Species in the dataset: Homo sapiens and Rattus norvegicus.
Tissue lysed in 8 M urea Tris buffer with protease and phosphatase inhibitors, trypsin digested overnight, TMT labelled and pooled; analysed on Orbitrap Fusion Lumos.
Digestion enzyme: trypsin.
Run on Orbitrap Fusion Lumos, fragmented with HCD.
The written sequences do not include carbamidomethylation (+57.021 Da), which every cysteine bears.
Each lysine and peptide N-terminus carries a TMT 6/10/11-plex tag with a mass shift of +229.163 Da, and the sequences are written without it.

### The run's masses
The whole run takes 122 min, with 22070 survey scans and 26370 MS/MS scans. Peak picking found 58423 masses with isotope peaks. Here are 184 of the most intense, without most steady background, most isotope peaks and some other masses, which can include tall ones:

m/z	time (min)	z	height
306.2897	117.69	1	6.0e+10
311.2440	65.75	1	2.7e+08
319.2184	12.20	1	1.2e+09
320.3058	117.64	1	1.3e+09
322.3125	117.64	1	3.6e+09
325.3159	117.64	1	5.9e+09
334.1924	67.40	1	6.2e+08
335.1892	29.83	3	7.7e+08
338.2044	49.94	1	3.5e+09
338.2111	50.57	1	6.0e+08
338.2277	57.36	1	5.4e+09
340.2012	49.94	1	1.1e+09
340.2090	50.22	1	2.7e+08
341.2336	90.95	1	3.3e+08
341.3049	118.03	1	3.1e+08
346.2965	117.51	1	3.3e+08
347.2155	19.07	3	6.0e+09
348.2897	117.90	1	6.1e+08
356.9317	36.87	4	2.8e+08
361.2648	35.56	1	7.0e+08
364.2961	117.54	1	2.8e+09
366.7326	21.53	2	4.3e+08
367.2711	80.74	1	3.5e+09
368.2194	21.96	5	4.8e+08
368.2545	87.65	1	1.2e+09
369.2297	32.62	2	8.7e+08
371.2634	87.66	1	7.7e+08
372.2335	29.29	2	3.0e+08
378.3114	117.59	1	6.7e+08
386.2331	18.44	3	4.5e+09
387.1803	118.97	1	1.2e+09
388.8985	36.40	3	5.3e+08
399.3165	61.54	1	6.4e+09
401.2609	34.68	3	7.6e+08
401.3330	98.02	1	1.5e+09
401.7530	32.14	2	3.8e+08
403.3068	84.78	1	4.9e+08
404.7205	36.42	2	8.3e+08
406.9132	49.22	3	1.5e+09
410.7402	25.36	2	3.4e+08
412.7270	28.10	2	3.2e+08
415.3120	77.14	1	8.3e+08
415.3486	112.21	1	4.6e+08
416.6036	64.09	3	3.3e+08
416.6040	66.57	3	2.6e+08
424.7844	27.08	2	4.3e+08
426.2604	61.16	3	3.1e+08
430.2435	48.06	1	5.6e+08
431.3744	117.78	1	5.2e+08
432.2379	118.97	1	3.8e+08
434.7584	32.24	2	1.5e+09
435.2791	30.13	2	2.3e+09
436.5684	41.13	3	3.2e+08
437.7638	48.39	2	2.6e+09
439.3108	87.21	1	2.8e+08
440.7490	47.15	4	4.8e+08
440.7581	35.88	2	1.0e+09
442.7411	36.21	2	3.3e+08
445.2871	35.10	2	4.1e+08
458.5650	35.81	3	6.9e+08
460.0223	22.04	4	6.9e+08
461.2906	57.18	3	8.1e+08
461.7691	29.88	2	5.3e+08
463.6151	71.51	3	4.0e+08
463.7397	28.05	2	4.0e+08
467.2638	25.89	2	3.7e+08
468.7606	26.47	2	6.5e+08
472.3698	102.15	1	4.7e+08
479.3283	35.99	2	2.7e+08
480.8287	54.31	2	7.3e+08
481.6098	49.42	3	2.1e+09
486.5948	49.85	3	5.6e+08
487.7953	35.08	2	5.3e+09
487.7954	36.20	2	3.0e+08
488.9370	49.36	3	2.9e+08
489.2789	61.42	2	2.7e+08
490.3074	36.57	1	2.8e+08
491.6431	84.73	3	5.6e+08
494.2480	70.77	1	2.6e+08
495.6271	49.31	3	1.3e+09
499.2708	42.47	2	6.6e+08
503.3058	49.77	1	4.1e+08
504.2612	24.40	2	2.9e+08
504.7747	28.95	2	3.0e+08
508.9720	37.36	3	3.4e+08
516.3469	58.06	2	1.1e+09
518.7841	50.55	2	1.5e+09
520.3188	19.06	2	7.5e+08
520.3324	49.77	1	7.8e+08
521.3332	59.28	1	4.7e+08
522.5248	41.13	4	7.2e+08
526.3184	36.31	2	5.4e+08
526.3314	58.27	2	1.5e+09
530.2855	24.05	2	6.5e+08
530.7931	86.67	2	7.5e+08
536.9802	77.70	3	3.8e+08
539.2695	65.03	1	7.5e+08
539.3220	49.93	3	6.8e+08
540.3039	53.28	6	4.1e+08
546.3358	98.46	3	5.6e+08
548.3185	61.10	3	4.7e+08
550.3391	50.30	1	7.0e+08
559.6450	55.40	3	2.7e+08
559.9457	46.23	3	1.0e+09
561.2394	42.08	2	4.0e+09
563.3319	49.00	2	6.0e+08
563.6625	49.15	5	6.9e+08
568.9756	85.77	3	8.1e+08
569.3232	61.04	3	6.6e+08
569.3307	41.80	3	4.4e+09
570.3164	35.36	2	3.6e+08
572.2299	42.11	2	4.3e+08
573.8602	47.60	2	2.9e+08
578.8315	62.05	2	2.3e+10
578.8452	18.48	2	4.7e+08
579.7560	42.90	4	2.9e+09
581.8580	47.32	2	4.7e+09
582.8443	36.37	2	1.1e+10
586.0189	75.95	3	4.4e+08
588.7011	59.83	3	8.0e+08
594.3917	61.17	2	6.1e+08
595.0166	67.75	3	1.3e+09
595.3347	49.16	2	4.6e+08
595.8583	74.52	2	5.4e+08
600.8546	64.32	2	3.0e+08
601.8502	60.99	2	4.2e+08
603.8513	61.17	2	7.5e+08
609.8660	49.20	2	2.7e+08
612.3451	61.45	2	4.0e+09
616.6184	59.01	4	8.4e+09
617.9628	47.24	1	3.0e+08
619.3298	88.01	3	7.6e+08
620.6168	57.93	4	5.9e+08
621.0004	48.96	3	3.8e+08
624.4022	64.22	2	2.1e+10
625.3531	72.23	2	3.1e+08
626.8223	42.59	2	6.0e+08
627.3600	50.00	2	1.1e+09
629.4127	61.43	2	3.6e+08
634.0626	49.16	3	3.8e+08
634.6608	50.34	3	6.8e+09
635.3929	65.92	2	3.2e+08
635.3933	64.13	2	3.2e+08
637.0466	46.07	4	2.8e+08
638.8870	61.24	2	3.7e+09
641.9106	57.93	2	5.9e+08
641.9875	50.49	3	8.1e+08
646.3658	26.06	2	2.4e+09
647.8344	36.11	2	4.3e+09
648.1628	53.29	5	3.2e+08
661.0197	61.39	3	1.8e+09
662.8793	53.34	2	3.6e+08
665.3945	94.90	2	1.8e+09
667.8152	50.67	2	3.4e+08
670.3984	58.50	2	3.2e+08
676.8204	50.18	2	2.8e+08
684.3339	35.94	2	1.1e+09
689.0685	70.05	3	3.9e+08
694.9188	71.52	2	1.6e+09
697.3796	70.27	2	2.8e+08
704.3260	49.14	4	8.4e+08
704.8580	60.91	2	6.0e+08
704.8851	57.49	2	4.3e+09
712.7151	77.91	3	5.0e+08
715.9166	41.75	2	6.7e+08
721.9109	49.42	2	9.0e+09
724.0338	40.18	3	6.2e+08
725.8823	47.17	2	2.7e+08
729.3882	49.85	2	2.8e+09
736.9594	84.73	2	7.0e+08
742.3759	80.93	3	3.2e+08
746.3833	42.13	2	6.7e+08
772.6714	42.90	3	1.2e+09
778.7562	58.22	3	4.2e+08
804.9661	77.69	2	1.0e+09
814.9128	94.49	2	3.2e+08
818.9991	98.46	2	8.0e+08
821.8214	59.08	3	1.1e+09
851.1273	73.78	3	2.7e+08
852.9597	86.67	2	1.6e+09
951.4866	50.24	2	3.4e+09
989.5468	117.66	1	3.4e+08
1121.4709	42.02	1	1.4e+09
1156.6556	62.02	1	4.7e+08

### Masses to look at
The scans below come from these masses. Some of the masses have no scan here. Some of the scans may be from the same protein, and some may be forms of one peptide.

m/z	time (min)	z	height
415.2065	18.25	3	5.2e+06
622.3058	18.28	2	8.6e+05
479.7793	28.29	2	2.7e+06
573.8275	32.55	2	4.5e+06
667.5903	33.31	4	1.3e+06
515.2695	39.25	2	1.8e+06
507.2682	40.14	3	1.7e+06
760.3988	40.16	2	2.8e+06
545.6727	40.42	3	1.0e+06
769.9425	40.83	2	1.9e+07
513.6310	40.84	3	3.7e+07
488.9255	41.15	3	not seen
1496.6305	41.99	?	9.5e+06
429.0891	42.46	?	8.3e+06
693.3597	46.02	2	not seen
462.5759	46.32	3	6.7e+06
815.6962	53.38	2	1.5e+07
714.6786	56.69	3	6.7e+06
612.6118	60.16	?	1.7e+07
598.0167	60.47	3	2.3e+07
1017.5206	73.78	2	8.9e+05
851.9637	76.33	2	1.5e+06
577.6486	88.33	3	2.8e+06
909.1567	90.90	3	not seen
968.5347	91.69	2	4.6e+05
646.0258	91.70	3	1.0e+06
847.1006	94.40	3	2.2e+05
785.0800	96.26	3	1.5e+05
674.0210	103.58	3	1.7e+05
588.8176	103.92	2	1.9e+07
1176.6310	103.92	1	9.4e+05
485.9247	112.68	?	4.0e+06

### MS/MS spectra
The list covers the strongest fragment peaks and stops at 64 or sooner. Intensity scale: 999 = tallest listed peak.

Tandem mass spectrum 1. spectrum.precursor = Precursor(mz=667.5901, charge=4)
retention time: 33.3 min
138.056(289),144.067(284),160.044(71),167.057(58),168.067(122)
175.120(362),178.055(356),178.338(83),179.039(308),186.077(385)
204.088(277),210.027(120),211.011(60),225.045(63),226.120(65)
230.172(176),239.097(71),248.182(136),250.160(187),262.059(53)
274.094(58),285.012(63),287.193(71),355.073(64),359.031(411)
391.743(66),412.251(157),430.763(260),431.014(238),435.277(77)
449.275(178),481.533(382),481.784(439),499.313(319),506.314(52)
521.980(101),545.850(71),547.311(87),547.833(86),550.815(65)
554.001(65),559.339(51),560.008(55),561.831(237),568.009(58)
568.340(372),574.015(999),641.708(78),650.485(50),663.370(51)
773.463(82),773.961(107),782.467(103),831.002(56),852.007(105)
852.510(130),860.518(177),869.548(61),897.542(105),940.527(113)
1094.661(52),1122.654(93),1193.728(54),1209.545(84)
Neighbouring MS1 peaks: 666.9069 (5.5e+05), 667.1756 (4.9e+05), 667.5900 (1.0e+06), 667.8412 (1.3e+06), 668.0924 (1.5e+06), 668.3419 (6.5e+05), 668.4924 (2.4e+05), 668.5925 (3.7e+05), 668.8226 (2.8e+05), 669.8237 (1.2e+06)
Matched peaks: no ion series assigned
Best match: unidentified

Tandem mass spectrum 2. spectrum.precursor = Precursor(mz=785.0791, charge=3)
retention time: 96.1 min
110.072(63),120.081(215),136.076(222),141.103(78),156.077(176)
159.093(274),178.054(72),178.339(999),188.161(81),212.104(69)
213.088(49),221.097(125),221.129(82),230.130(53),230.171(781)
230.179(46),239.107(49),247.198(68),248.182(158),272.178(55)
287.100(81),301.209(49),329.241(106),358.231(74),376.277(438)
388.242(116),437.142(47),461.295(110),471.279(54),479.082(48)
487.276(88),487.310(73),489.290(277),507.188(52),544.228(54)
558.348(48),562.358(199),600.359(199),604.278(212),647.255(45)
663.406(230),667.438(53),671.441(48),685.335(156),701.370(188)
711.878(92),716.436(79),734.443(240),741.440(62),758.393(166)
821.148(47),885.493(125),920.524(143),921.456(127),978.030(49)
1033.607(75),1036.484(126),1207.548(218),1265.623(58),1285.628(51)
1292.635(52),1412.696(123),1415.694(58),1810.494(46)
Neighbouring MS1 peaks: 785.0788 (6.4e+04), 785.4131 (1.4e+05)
Matched peaks:
y1: 376.277
y2: 562.358
y3: 663.406
y4: 734.443
y5: 920.524
y6: 1033.607
b1: 301.209
b2: 388.242
b3: 489.290
b5: 701.370
b6: 758.393
b7: 921.456
b8: 1036.484
b10: 1207.548
y4-H2O: 716.436
b3-H2O: 471.279
a3: 461.295
DNG internal: 287.100
immonium Y: 136.076
immonium W: 159.093
cleaved tag: 230.171
Best match: ASTPN[Deamidated]GYDNGIIWATWK [0.98]
Source protein: Fibrinogen gamma chain (FGG, P02679, Homo sapiens)

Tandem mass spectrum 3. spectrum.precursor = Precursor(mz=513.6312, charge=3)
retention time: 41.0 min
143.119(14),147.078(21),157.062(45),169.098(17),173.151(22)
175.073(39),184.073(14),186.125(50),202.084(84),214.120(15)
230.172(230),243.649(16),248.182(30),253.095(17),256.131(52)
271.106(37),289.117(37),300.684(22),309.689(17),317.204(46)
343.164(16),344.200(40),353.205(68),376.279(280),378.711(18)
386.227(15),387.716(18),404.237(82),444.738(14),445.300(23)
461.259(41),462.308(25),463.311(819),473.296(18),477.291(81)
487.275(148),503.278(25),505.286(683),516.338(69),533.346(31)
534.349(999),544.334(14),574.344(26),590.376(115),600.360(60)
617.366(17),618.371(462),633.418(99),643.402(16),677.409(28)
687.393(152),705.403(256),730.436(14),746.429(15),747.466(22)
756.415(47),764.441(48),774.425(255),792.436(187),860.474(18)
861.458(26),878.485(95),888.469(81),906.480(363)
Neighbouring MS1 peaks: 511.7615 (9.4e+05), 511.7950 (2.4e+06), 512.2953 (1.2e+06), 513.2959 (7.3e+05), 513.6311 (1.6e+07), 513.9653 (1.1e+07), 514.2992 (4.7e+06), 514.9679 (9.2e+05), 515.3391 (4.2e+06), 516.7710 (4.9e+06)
Matched peaks:
y1: 376.279
y2: 463.311
y3: 534.349
y4: 633.418
y5: 747.466
b1: 317.204
b2: 404.237
b3: 505.286
b4: 618.371
b5: 705.403
b6: 792.436
b7: 906.480
y2-H2O: 445.300
y3-H2O: 516.338
y5-NH3: 730.436
b2-H2O: 386.227
b3-H2O: 487.275
b4-H2O: 600.360
b5-H2O: 687.393
b6-H2O: 774.425
b7-H2O: 888.469
a3: 477.291
a4: 590.376
a5: 677.409
a6: 764.441
a7: 878.485
SS-CO internal: 147.078
SS-H2O internal: 157.062
SS internal: 175.073
SN-H2O internal: 184.073
NV-CO internal: 186.125
SN internal: 202.084
NV internal: 214.120
SSN-H2O internal: 271.106
SSN internal: 289.117
cleaved tag: 230.172
Best match: SSTISSNVASK [0.99]
Source protein: Keratin, type II cytoskeletal 2 epidermal (KRT2, P35908, Homo sapiens) (or a close relative)

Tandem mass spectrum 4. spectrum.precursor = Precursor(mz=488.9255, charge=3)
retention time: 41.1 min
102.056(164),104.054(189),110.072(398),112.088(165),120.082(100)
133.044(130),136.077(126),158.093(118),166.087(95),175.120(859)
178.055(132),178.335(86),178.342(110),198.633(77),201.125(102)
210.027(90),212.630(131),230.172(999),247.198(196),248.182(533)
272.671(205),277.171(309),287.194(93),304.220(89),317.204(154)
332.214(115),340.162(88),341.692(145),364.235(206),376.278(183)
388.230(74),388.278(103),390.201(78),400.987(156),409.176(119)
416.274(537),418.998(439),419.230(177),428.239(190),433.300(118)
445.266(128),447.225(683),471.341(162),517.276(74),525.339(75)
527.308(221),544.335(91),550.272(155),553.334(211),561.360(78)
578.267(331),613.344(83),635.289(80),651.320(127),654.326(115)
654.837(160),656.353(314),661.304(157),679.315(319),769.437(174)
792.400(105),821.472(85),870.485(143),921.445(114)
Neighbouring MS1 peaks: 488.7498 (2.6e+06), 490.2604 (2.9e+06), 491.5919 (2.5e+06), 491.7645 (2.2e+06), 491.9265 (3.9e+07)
Matched peaks:
y1: 175.120
y3: 445.266
y4: 544.335
y4++: 272.671
b1: 287.194
b2: 447.225
b3: 578.267
b4: 679.315
b5: 792.400
b6: 921.445
y1-NH3: 158.093
y3-NH3: 428.239
y4-NH3: 527.308
y5-NH3: 656.353
y6-NH3: 769.437
y7-NH3: 870.485
b4-H2O: 661.304
a2: 419.230
a3: 550.272
a4: 651.320
immonium E: 102.056
immonium M: 104.054
immonium R-NH3: 112.088
immonium C(cam): 133.044
cleaved tag: 230.172
Best match: GCMTLEVNRR [0.99]
Source protein: Growth arrest-specific protein 6 (GAS6, Q14393, Homo sapiens)

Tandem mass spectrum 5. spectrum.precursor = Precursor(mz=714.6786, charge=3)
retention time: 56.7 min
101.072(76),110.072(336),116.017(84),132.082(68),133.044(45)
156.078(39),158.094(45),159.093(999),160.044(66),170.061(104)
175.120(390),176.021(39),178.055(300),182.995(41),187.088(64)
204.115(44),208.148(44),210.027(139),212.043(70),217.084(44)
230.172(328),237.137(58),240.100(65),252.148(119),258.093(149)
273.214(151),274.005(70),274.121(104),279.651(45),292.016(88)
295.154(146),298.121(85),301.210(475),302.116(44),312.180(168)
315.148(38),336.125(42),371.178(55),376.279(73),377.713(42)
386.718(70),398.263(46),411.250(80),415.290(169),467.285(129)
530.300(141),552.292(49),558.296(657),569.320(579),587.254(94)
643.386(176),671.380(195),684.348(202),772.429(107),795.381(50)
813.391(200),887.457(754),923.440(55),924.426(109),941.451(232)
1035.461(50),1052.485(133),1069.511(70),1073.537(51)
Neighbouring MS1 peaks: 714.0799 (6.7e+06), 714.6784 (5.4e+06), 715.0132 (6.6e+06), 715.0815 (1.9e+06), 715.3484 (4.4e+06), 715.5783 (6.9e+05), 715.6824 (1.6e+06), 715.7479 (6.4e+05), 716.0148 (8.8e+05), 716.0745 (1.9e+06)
Matched peaks:
y1: 175.120
y2: 312.180
y3: 411.250
y5: 569.320
y6: 684.348
y7: 813.391
y8: 941.451
y9: 1069.511
b1: 301.210
b2: 398.263
b3: 558.296
b4: 671.380
b5: 772.429
b6: 887.457
b7: 1073.537
y1-NH3: 158.094
y2-NH3: 295.154
y5-NH3: 552.292
y7-H2O: 795.381
y8-H2O: 923.440
y8-NH3: 924.426
y9-NH3: 1052.485
a1: 273.214
a3: 530.300
a4: 643.386
TD internal: 217.084
VH internal: 237.137
PC internal: 258.093
DW-CO internal: 274.121
DW internal: 302.116
WQ internal: 315.148
PCI internal: 371.178
PCITD internal: 587.254
immonium Q: 101.072
immonium H: 110.072
immonium C(cam): 133.044
immonium W: 159.093
cleaved tag: 230.172
Best match: APCITDWQQEDGTVHR [0.99]
Source protein: Interleukin-6 receptor subunit beta (IL6ST, P40189, Homo sapiens)

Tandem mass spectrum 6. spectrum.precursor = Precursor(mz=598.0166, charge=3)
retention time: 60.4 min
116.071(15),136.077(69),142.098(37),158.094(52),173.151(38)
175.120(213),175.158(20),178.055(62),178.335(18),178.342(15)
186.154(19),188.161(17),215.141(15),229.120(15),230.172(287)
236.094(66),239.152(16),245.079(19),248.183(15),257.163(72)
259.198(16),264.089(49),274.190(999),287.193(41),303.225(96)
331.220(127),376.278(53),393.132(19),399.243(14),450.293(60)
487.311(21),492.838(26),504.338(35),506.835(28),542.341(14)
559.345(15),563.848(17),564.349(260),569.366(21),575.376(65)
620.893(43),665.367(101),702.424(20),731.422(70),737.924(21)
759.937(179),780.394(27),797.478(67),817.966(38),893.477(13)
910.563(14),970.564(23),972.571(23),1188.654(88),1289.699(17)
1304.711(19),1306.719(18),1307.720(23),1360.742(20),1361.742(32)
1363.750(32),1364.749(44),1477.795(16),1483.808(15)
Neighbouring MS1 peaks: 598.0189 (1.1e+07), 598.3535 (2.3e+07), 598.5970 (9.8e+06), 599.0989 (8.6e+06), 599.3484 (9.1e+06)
Matched peaks:
y1: 175.120
y2: 274.190
y5: 665.367
y6: 780.394
y7: 893.477
y10++: 731.422
b1: 331.220
b4++: 450.293
b5++: 506.835
b6++: 564.349
b7++: 620.893
b8++: 702.424
b9++: 759.937
y1-NH3: 158.094
y2-NH3: 257.163
a1: 303.225
ID internal: 229.120
PNK internal: 569.366
PNKID internal: 797.478
PNKIDL internal: 910.563
immonium Y: 136.077
cleaved tag: 230.172
Best match: TPNKIDLYDVR [0.99]
Source protein: Voltage-dependent calcium channel subunit alpha-2/delta-1 (CACNA2D1, P54289, Homo sapiens)

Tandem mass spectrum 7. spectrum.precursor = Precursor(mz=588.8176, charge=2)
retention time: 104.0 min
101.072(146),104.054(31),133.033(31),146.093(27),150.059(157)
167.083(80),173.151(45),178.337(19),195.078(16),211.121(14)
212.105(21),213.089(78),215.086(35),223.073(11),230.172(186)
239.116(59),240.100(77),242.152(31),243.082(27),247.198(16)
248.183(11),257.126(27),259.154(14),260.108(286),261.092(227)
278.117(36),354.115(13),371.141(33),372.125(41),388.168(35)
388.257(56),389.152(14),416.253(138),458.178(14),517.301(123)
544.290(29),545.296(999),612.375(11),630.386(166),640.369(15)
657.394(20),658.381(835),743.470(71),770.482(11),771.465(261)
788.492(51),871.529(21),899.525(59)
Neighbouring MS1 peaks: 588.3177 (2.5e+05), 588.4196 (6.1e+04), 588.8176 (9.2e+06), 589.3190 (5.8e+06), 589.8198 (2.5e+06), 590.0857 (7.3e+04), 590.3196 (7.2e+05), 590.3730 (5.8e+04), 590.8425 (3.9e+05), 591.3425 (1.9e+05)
Matched peaks:
y1: 150.059
y2: 278.117
b1: 416.253
b2: 545.296
b3: 658.381
b4: 771.465
b5: 899.525
y2-H2O: 260.108
y2-NH3: 261.092
y3-H2O: 388.168
y3-NH3: 389.152
b3-H2O: 640.369
a1: 388.257
a2: 517.301
a3: 630.386
a4: 743.470
a5: 871.529
LQ internal: 242.152
QQ internal: 257.126
immonium Q: 101.072
immonium M: 104.054
cleaved tag: 230.172
Best match: WELLQQM [0.99]
Source protein: Keratin, type II cytoskeletal 2 epidermal (KRT2, P35908, Homo sapiens) (or a close relative)

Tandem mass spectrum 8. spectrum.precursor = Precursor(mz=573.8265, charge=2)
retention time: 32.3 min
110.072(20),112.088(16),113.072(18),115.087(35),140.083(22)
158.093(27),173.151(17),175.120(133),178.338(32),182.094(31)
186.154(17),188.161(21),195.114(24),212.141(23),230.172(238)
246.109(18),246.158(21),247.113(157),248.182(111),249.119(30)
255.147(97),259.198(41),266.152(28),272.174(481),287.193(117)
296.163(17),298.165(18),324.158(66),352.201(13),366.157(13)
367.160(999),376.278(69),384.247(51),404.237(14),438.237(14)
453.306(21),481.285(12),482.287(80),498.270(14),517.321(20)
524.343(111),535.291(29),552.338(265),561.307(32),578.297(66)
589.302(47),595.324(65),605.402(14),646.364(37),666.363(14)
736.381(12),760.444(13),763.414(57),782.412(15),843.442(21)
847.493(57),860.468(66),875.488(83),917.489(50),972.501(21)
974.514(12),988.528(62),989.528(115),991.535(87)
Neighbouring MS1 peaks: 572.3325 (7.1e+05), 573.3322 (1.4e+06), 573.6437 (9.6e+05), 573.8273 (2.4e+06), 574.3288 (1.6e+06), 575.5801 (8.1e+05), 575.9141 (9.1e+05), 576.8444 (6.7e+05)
Matched peaks:
y1: 175.120
y2: 272.174
y4: 498.270
y5: 595.324
y5++: 298.165
y6: 666.363
y7: 763.414
y8: 860.468
b1: 287.193
b2: 384.247
b4: 552.338
b7: 875.488
y1-NH3: 158.093
y2-NH3: 255.147
y5-NH3: 578.297
y8-NH3: 843.442
a1: 259.198
a3: 453.306
a4: 524.343
a7: 847.493
PPA internal: 266.152
PPE internal: 324.158
PPAPPE internal: 589.302
immonium R-NH3: 112.088
cleaved tag: 230.172
Best match: GPPAPPEPR [0.99]
Source protein: Complement C1q tumor necrosis factor-related protein 4 (C1QTNF4, Q9BXJ3, Homo sapiens)

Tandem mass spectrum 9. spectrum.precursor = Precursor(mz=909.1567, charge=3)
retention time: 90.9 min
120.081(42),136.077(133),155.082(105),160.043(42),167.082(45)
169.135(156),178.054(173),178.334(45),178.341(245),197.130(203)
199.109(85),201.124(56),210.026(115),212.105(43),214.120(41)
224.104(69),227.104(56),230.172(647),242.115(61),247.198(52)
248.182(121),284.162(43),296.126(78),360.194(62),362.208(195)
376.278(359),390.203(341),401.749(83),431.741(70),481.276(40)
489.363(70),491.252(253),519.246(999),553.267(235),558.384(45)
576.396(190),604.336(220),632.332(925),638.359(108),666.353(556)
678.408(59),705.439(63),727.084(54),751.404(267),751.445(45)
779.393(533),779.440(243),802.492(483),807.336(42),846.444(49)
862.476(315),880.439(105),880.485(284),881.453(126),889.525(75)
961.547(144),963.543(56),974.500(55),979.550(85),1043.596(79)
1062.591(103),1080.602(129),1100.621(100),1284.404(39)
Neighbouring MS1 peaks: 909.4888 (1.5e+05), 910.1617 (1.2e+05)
Matched peaks:
y1: 376.278
y2: 489.363
y3: 576.396
y4: 705.439
y5: 802.492
y5++: 401.749
y6: 889.525
y8: 1043.596
y9: 1100.621
b1: 390.203
b2: 553.267
b3: 666.353
b4: 779.440
b5: 880.485
b6: 979.550
b7: 1080.602
y3-H2O: 558.384
b5-H2O: 862.476
b6-H2O: 961.547
b7-H2O: 1062.591
a1: 362.208
a3: 638.359
a4: 751.445
GP internal: 155.082
PV-CO internal: 169.135
PV internal: 197.130
TP internal: 199.109
TV internal: 201.124
GPG internal: 212.105
PGS-H2O internal: 224.104
PE internal: 227.104
PGS internal: 242.115
PVY internal: 360.194
immonium Y: 136.077
cleaved tag: 230.172
Best match: CYLITVTPVYADGPGSPESIK [0.99]
Source protein: Interleukin-6 receptor subunit beta (IL6ST, P40189, Homo sapiens)

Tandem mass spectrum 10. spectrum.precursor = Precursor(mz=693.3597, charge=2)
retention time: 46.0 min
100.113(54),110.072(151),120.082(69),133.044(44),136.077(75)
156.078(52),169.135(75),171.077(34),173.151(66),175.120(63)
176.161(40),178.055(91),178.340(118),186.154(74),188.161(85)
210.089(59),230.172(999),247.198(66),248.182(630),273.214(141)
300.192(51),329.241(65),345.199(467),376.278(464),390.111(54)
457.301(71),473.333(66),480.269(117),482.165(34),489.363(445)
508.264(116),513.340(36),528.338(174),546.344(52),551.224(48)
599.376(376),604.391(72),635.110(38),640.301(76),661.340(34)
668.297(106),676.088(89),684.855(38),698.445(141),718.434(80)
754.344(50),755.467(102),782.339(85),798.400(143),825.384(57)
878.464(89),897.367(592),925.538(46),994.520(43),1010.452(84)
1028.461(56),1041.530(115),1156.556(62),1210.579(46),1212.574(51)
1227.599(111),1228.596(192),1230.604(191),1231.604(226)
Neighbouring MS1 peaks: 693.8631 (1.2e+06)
Matched peaks:
y1: 376.278
y2: 489.363
y3: 604.391
y4: 718.434
y5: 878.464
y6: 1041.530
b1: 345.199
b2: 508.264
b3: 668.297
b4: 782.339
b5: 897.367
b6: 1010.452
a2: 480.269
a3: 640.301
a4: 754.344
precursor-NH3++: 684.855
CND internal: 390.111
immonium C(cam): 133.044
immonium Y: 136.077
cleaved tag: 230.172
Best match: DYCNDLK [0.99]
Source protein: Voltage-dependent calcium channel subunit alpha-2/delta-1 (CACNA2D1, P54289, Homo sapiens)

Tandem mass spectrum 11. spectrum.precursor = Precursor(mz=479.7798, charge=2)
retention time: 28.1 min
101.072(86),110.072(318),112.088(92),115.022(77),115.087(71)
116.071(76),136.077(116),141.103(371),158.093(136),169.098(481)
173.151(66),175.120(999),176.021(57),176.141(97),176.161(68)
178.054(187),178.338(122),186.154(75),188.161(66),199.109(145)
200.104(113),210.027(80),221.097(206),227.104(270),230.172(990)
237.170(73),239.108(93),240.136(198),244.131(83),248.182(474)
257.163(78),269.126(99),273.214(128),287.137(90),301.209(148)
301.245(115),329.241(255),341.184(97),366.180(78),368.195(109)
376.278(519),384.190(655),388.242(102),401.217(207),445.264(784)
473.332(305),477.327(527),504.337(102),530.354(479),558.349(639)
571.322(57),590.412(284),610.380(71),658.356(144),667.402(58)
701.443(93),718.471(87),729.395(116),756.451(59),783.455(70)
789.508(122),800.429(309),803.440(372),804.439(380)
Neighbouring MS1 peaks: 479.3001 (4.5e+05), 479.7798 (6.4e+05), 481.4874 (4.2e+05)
Matched peaks: no ion series assigned
Best match: not identified

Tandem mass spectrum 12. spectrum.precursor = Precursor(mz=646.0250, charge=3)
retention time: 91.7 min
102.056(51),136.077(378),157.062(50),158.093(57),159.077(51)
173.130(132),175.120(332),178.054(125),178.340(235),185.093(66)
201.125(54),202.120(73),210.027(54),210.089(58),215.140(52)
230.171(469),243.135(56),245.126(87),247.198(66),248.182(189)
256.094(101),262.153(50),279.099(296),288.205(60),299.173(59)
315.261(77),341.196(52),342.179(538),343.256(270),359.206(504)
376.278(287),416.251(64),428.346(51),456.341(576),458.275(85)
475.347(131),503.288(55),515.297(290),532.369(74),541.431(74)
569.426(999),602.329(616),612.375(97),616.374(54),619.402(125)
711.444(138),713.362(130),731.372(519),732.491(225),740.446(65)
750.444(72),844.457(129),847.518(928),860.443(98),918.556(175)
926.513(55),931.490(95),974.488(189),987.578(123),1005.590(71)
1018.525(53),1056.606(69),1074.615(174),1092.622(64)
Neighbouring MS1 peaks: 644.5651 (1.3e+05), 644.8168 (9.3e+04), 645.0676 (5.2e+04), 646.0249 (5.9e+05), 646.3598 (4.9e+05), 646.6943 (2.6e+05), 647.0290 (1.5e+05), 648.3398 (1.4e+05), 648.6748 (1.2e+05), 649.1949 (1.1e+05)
Matched peaks:
y1: 175.120
y2: 262.153
y3: 359.206
y4: 458.275
y5: 515.297
y6: 602.329
y7: 731.372
y8: 844.457
y9: 931.490
y10: 1018.525
b1: 343.256
b2: 456.341
b3: 569.426
b4: 732.491
b5: 847.518
b6: 918.556
b7: 1005.590
b8: 1092.622
y1-NH3: 158.093
y2-NH3: 245.126
y3-H2O: 341.196
y3-NH3: 342.179
y7-H2O: 713.362
b7-H2O: 987.578
b8-H2O: 1074.615
a1: 315.261
a2: 428.346
a3: 541.431
AS internal: 159.077
SL-CO internal: 173.130
PS internal: 185.093
SL internal: 201.125
LE-CO internal: 215.140
LE internal: 243.135
YD internal: 279.099
immonium E: 102.056
immonium Y: 136.077
cleaved tag: 230.171
Best match: LLIYDASSLESGVPSR [0.99]
Source protein: Immunoglobulin kappa variable 1D-13 (IGKV1D-13, A0A0B4J2D9, Homo sapiens)
Probably co-isolated: WPVVVAEGEGQGPLIR (3+), giving y2 288.205, b3 612.375, b4 711.444, y7 740.446, y9 926.513

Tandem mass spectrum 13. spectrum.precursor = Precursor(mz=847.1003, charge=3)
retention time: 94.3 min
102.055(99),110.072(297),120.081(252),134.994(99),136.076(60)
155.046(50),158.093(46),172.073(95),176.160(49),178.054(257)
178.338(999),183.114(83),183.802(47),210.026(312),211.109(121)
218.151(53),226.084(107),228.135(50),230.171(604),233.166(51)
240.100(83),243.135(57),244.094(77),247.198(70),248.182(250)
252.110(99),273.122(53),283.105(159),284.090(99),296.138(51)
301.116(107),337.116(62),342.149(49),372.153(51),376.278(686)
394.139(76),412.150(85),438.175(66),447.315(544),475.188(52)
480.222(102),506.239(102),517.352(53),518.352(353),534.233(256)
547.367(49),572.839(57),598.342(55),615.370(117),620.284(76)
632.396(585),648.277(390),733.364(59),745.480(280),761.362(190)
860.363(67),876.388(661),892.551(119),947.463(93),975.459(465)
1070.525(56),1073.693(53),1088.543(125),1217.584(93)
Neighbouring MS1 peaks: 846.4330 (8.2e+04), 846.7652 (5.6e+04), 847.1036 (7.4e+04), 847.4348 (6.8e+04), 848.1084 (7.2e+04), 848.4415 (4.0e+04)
Matched peaks: no ion series assigned
Best match: no reliable match

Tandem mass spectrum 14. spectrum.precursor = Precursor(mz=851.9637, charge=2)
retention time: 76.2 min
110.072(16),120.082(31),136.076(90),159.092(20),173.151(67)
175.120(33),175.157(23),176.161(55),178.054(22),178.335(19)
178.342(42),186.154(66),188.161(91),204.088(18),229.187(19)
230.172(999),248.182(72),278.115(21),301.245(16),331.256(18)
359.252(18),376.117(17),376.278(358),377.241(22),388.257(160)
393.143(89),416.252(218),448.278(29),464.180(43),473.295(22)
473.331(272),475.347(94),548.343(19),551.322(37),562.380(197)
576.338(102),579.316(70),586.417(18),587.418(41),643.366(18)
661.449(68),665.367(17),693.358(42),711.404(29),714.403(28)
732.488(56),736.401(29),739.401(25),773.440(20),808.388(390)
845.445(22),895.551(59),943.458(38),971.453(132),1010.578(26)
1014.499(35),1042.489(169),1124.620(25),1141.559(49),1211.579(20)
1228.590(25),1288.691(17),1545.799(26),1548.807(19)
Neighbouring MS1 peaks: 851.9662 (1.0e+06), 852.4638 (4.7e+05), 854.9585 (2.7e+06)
Matched peaks:
y1: 376.278
y2: 475.347
y3: 562.380
y4: 661.449
y5: 732.488
y6: 895.551
y6++: 448.278
y7: 1010.578
y8: 1124.620
b1: 416.252
b2: 579.316
b3: 693.358
b4: 808.388
b5: 971.453
b6: 1042.489
b7: 1141.559
b8: 1228.590
y1-NH3: 359.252
a1: 388.257
a2: 551.322
a3: 665.367
a5: 943.458
a6: 1014.499
YN internal: 278.115
YND internal: 393.143
NDYA internal: 464.180
immonium Y: 136.076
immonium W: 159.092
cleaved tag: 230.172
Best match: WYNDYAVSVK [0.99]
Source protein: Immunoglobulin heavy variable 6-1 (IGHV6-1, A0A0B4J1U7, Homo sapiens)

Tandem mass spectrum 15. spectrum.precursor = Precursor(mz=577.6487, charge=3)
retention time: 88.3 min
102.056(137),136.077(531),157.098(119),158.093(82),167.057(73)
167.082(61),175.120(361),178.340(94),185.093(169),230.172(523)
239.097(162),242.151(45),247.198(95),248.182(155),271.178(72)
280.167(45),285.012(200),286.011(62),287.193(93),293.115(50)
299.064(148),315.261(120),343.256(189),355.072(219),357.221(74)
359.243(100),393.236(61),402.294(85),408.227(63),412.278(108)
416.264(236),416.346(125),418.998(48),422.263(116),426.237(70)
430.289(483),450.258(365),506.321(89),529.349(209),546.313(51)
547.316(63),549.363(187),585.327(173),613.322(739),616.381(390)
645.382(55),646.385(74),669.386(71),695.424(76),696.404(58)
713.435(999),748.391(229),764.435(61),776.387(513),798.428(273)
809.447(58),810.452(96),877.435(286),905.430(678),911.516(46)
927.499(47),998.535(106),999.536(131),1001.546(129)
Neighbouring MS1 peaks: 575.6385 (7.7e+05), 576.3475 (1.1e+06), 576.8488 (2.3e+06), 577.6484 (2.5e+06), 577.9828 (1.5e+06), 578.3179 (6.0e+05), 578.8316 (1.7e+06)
Matched peaks:
y1: 175.120
y3: 359.243
y4: 416.264
y5: 529.349
y6: 616.381
y7: 713.435
y7++: 357.221
b1: 287.193
b2: 450.258
b3: 613.322
b4: 776.387
b5: 905.430
y1-NH3: 158.093
y2-NH3: 271.178
y7-H2O: 695.424
y7-NH3: 696.404
a2: 422.263
a3: 585.327
a4: 748.391
a5: 877.435
PS-CO internal: 157.098
PS-H2O internal: 167.082
PS internal: 185.093
IGA internal: 242.151
YE internal: 293.115
PSIGA internal: 426.237
immonium E: 102.056
immonium Y: 136.077
cleaved tag: 230.172
Best match: GYYYEIPSIGAIR [0.99]
Source protein: Voltage-dependent calcium channel subunit alpha-2/delta-1 (CACNA2D1, P54289, Homo sapiens)

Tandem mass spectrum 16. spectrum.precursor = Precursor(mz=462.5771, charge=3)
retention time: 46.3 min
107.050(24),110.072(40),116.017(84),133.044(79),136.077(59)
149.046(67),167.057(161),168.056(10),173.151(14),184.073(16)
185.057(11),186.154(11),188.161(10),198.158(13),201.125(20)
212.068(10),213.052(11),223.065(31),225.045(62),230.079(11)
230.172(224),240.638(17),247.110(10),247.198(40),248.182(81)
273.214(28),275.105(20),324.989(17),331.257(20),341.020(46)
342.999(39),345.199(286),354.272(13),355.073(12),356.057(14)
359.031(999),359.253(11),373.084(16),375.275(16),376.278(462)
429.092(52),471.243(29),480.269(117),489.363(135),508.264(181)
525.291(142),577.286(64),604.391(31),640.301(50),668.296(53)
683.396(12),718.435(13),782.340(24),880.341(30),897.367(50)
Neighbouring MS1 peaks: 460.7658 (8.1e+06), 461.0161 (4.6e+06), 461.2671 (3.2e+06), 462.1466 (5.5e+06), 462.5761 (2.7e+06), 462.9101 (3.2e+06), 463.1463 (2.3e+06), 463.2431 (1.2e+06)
The same neutral mass as scan 10, at another charge and at about the same time. Recurring here: scan 10's b2, b3, b4, b5, y1, y2, y3 and y4.
Matched peaks:
y1: 376.278
y2: 489.363
y3: 604.391
y4: 718.435
b1: 345.199
b2: 508.264
b3: 668.296
b4: 782.340
b5: 897.367
y1-NH3: 359.253
b5-NH3: 880.341
a2: 480.269
a3: 640.301
immonium C(cam): 133.044
immonium Y: 136.077
cleaved tag: 230.172
Best match: DYCNDLK [0.99]
Source protein: Voltage-dependent calcium channel subunit alpha-2/delta-1 (CACNA2D1, P54289, Homo sapiens)

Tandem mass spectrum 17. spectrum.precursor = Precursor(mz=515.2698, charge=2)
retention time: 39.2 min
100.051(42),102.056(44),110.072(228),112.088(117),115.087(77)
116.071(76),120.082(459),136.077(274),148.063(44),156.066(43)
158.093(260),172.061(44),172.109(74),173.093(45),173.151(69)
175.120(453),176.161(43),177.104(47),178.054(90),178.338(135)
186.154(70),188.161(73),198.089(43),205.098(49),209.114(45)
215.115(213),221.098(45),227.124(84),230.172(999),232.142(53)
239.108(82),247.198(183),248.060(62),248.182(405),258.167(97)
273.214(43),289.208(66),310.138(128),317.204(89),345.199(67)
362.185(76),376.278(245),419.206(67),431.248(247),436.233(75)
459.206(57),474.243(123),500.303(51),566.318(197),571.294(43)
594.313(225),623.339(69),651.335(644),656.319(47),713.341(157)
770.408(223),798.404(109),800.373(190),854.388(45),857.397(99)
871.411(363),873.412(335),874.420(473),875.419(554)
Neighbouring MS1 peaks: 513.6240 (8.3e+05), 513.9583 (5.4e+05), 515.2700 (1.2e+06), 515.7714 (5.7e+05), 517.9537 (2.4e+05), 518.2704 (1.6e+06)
Matched peaks:
y1: 175.120
y2: 232.142
y4: 436.233
y6: 656.319
y7: 713.341
b1: 317.204
b3: 431.248
b4: 594.313
b5: 651.335
b6: 798.404
y1-NH3: 158.093
y2-NH3: 215.115
y3-NH3: 362.185
y4-NH3: 419.206
a1: 289.208
a4: 566.318
a5: 623.339
a6: 770.408
immonium R-NH3: 112.088
immonium F: 120.082
immonium Y: 136.077
cleaved tag: 230.172
Best match: SGGYGFGR [0.99]
Source protein: Keratin, type II cytoskeletal 71 (KRT71, Q3SY84, Homo sapiens) (or a close relative)

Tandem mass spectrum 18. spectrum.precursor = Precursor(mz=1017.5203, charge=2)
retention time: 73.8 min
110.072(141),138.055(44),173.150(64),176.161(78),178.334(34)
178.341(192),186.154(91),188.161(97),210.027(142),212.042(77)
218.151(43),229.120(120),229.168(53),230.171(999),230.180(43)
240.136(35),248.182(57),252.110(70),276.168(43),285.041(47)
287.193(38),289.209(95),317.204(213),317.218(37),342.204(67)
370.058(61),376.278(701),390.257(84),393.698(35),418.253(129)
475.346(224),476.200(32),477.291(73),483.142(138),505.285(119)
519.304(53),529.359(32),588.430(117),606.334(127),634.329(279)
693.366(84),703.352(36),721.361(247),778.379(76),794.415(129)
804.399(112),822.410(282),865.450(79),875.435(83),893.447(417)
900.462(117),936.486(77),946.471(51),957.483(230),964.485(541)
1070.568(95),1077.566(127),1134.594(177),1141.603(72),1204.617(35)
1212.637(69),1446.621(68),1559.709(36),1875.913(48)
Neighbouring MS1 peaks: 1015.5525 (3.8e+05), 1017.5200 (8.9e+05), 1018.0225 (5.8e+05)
Matched peaks: no ion series assigned
Best match: unknown

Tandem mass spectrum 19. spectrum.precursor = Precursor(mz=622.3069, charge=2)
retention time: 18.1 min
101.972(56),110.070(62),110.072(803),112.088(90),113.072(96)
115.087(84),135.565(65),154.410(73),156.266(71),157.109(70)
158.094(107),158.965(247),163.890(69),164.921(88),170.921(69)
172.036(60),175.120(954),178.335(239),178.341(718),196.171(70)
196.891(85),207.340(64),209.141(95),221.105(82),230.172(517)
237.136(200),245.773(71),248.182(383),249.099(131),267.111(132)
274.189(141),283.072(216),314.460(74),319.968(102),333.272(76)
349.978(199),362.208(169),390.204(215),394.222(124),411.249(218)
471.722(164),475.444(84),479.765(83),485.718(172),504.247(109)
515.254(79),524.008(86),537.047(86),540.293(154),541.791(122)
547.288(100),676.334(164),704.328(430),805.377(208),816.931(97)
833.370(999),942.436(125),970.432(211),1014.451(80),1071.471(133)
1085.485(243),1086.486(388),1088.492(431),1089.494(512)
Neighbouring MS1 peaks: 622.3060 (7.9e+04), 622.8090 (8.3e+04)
Matched peaks:
y1: 175.120
y2: 274.189
y3: 411.249
y4: 540.293
b1: 390.204
b2: 504.247
b4: 704.328
b5: 833.370
b6: 970.432
b6++: 485.718
y1-H2O: 157.109
y1-NH3: 158.094
y3-NH3: 394.222
a1: 362.208
a3: 547.288
a4: 676.334
a5: 805.377
a6: 942.436
immonium H: 110.072
immonium R-NH3: 112.088
cleaved tag: 230.172
Best match: CNAEEHVR [0.99]
Source protein: Lysosome-associated membrane glycoprotein 1 (LAMP1, P11279, Homo sapiens)

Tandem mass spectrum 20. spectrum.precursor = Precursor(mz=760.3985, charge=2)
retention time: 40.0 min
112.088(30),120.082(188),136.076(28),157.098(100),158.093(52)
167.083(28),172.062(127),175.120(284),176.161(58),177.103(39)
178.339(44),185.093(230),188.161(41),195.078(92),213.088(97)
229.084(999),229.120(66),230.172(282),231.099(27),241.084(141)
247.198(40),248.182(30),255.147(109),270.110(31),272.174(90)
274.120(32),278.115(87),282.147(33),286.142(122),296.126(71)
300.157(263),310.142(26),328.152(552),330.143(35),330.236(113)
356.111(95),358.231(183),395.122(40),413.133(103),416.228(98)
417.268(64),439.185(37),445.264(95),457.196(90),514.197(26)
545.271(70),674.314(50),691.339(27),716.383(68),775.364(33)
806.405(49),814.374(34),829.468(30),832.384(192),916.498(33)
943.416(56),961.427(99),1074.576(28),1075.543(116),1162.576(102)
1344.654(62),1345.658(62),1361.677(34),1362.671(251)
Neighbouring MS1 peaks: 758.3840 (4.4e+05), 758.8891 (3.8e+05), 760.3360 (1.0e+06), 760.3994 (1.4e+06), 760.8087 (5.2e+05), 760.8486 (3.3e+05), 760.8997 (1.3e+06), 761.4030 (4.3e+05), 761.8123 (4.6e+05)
Matched peaks:
y1: 175.120
y7: 691.339
y11: 1075.543
y12: 1162.576
b1: 358.231
b2: 445.264
b5: 716.383
b6: 829.468
b7: 916.498
b9: 1074.576
y1-NH3: 158.093
y3-NH3: 330.143
y7-NH3: 674.314
a1: 330.236
a2: 417.268
immonium R-NH3: 112.088
cleaved tag: 230.172
Best match: QSPSSLSASVGDR [0.99]
Source protein: Immunoglobulin kappa variable 1D-13 (IGKV1D-13, A0A0B4J2D9, Homo sapiens) (or a close relative)

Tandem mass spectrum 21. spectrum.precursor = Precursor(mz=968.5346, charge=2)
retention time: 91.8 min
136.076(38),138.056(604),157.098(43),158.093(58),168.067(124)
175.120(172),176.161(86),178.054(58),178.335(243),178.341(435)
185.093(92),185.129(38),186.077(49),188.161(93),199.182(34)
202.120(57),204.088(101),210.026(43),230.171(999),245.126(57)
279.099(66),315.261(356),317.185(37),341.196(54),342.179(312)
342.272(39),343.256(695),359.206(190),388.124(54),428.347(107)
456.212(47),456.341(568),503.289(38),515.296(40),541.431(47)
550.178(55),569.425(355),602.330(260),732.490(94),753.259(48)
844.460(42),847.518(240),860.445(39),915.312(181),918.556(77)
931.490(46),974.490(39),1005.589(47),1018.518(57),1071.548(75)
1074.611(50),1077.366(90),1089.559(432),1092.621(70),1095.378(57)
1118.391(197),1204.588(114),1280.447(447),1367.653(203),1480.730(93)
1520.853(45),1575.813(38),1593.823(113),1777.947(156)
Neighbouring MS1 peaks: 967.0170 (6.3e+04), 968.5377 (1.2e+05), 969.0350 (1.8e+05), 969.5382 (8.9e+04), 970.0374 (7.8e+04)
Same neutral mass as scan 12, at another charge and at about the same time. Recurring here: that scan's b8, y1, y3, y5, y6, y8, y9 and y10.
Matched peaks:
y1: 175.120
y3: 359.206
y5: 515.296
y6: 602.330
y8: 844.460
y9: 931.490
y10: 1018.518
y11: 1089.559
y12: 1204.588
y13: 1367.653
y14: 1480.730
y15: 1593.823
b1: 343.256
b2: 456.341
b3: 569.425
b4: 732.490
b5: 847.518
b6: 918.556
b7: 1005.589
b8: 1092.621
y1-NH3: 158.093
y2-NH3: 245.126
y3-H2O: 341.196
y3-NH3: 342.179
y11-H2O: 1071.548
y15-H2O: 1575.813
b8-H2O: 1074.611
a1: 315.261
a2: 428.347
a3: 541.431
GV internal: 157.098
PS internal: 185.093
YD internal: 279.099
immonium Y: 136.076
cleaved tag: 230.171
Best match: LLIYDASSLESGVPSR [0.99]
Source protein: Immunoglobulin kappa variable 1D-13 (IGKV1D-13, A0A0B4J2D9, Homo sapiens)

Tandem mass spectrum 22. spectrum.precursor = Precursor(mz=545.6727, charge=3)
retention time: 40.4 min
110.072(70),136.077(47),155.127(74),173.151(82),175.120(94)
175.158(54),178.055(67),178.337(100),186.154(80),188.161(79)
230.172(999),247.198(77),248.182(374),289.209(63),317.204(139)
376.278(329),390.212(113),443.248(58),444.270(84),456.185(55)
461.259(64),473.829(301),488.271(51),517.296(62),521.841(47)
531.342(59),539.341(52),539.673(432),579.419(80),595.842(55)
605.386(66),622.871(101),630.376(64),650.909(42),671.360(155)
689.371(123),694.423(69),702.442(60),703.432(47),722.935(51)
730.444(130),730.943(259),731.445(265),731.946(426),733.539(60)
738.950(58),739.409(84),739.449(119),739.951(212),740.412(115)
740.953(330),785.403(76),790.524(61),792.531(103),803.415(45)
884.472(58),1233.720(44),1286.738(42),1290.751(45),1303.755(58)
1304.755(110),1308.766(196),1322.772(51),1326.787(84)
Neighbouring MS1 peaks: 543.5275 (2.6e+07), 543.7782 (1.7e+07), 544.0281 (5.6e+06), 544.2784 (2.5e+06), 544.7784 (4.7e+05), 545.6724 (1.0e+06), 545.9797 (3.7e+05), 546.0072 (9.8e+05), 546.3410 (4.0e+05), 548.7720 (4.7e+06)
Matched peaks:
y1: 376.278
y2: 733.539
y4++: 473.829
b1: 317.204
y7-NH3++: 650.909
b5-NH3: 785.403
b6-NH3: 884.472
a1: 289.209
a3: 531.342
precursor-H2O+++: 539.341
precursor-NH3+++: 539.673
cleaved tag: 230.172
Best match: SEIENVKK at M+1 [0.60] / none of these [0.40]
Source protein: Keratin, type II cytoskeletal 71 (KRT71, Q3SY84, Homo sapiens) (or a close relative), if the peptide is right

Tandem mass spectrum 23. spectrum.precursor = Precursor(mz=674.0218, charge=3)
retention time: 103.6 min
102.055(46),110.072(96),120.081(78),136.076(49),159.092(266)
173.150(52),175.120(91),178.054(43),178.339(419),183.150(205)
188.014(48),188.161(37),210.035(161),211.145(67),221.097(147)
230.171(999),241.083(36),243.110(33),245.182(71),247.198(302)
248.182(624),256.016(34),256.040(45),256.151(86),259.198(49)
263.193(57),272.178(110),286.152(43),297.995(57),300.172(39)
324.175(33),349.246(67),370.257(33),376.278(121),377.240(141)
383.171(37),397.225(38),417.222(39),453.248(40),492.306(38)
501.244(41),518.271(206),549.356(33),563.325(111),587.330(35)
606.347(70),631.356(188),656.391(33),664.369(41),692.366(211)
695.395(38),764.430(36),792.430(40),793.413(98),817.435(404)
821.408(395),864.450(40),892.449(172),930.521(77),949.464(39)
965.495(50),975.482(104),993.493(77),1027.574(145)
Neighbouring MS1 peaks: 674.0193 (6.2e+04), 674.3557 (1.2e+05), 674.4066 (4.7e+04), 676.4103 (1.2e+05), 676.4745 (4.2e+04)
Matched peaks:
y1: 175.120
y3: 417.222
y4: 518.271
y5: 631.356
y6: 817.435
y7: 930.521
y8: 1027.574
b1: 377.240
b2: 563.325
b3: 692.366
b4: 821.408
b5: 892.449
b6: 993.493
y2-NH3: 286.152
y4-NH3: 501.244
b6-H2O: 975.482
a1: 349.246
a3: 664.369
a4: 793.413
a5: 864.450
a6: 965.495
PIW internal: 397.225
immonium E: 102.055
immonium F: 120.081
immonium W: 159.092
cleaved tag: 230.171
Best match: FWEEATPIWITNQR [0.50] / FWEEATPLWITNQR [0.50]
The I/L forms fit the peaks equally well.
Source protein: Ectonucleotide pyrophosphatase/phosphodiesterase family member 5 (ENPP5, Q9UJA9, Homo sapiens)

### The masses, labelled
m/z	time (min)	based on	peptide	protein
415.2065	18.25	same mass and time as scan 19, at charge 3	CNAEEHVR	LAMP1
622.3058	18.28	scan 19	CNAEEHVR	LAMP1
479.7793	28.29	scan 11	not assigned	-
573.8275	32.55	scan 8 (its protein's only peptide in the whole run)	GPPAPPEPR	C1QTNF4 (rests on one peptide)
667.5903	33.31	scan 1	not assigned	-
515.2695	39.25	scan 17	SGGYGFGR	KRT71 (or a close relative)
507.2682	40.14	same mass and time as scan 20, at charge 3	QSPSSLSASVGDR	IGKV1D-13 (or a close relative)
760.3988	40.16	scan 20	QSPSSLSASVGDR	IGKV1D-13 (or a close relative)
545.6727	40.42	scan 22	SEIENVKK at M+1 (uncertain)	KRT71 (or a close relative), if the peptide is right
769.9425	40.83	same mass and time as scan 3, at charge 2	SSTISSNVASK	KRT2 (or a close relative)
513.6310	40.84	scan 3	SSTISSNVASK	KRT2 (or a close relative)
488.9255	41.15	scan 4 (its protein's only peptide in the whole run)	GCMTLEVNRR	GAS6 (rests on one peptide)
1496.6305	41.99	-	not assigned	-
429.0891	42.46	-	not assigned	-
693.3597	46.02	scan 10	DYCNDLK	CACNA2D1
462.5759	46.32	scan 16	DYCNDLK	CACNA2D1
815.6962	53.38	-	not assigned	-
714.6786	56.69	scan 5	APCITDWQQEDGTVHR	IL6ST
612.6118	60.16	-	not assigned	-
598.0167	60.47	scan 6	TPNKIDLYDVR	CACNA2D1
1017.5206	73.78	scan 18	not assigned	-
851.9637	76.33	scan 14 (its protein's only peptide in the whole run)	WYNDYAVSVK	IGHV6-1 (rests on one peptide)
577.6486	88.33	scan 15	GYYYEIPSIGAIR	CACNA2D1
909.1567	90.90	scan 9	CYLITVTPVYADGPGSPESIK	IL6ST
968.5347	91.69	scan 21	LLIYDASSLESGVPSR	IGKV1D-13
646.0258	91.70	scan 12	LLIYDASSLESGVPSR	IGKV1D-13
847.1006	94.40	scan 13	not assigned	-
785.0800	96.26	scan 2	ASTPN[Deamidated]GYDNGIIWATWK	FGG
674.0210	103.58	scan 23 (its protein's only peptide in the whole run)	FWEEATPIWITNQR (I or L uncertain)	ENPP5 (rests on one peptide)
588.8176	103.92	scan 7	WELLQQM	KRT2 (or a close relative)
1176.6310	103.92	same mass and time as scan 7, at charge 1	WELLQQM	KRT2 (or a close relative)
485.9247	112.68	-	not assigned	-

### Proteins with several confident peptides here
- Scans 3 and 7: 2 peptides of Keratin, type II cytoskeletal 2 epidermal (KRT2, P35908, Homo sapiens). These scans cover residues 210-216 and 505-515 of its 639 residues.
- Scans 5 and 9: 2 peptides of Interleukin-6 receptor subunit beta (IL6ST, P40189, Homo sapiens). These scans cover residues 464-479 and 491-511 of its 918 residues.
- Scans 6, 10, 15 and 16: 3 peptides of Voltage-dependent calcium channel subunit alpha-2/delta-1 (CACNA2D1, P54289, Homo sapiens). These scans cover residues 229-239, 408-420 and 665-671 of its 1103 residues.
- Scans 12, 20 and 21: 2 peptides of Immunoglobulin kappa variable 1D-13 (IGKV1D-13, A0A0B4J2D9, Homo sapiens). These scans cover residues 28-40 and 68-83 of its 117 residues. 1 of the peptides could also come from a close relative.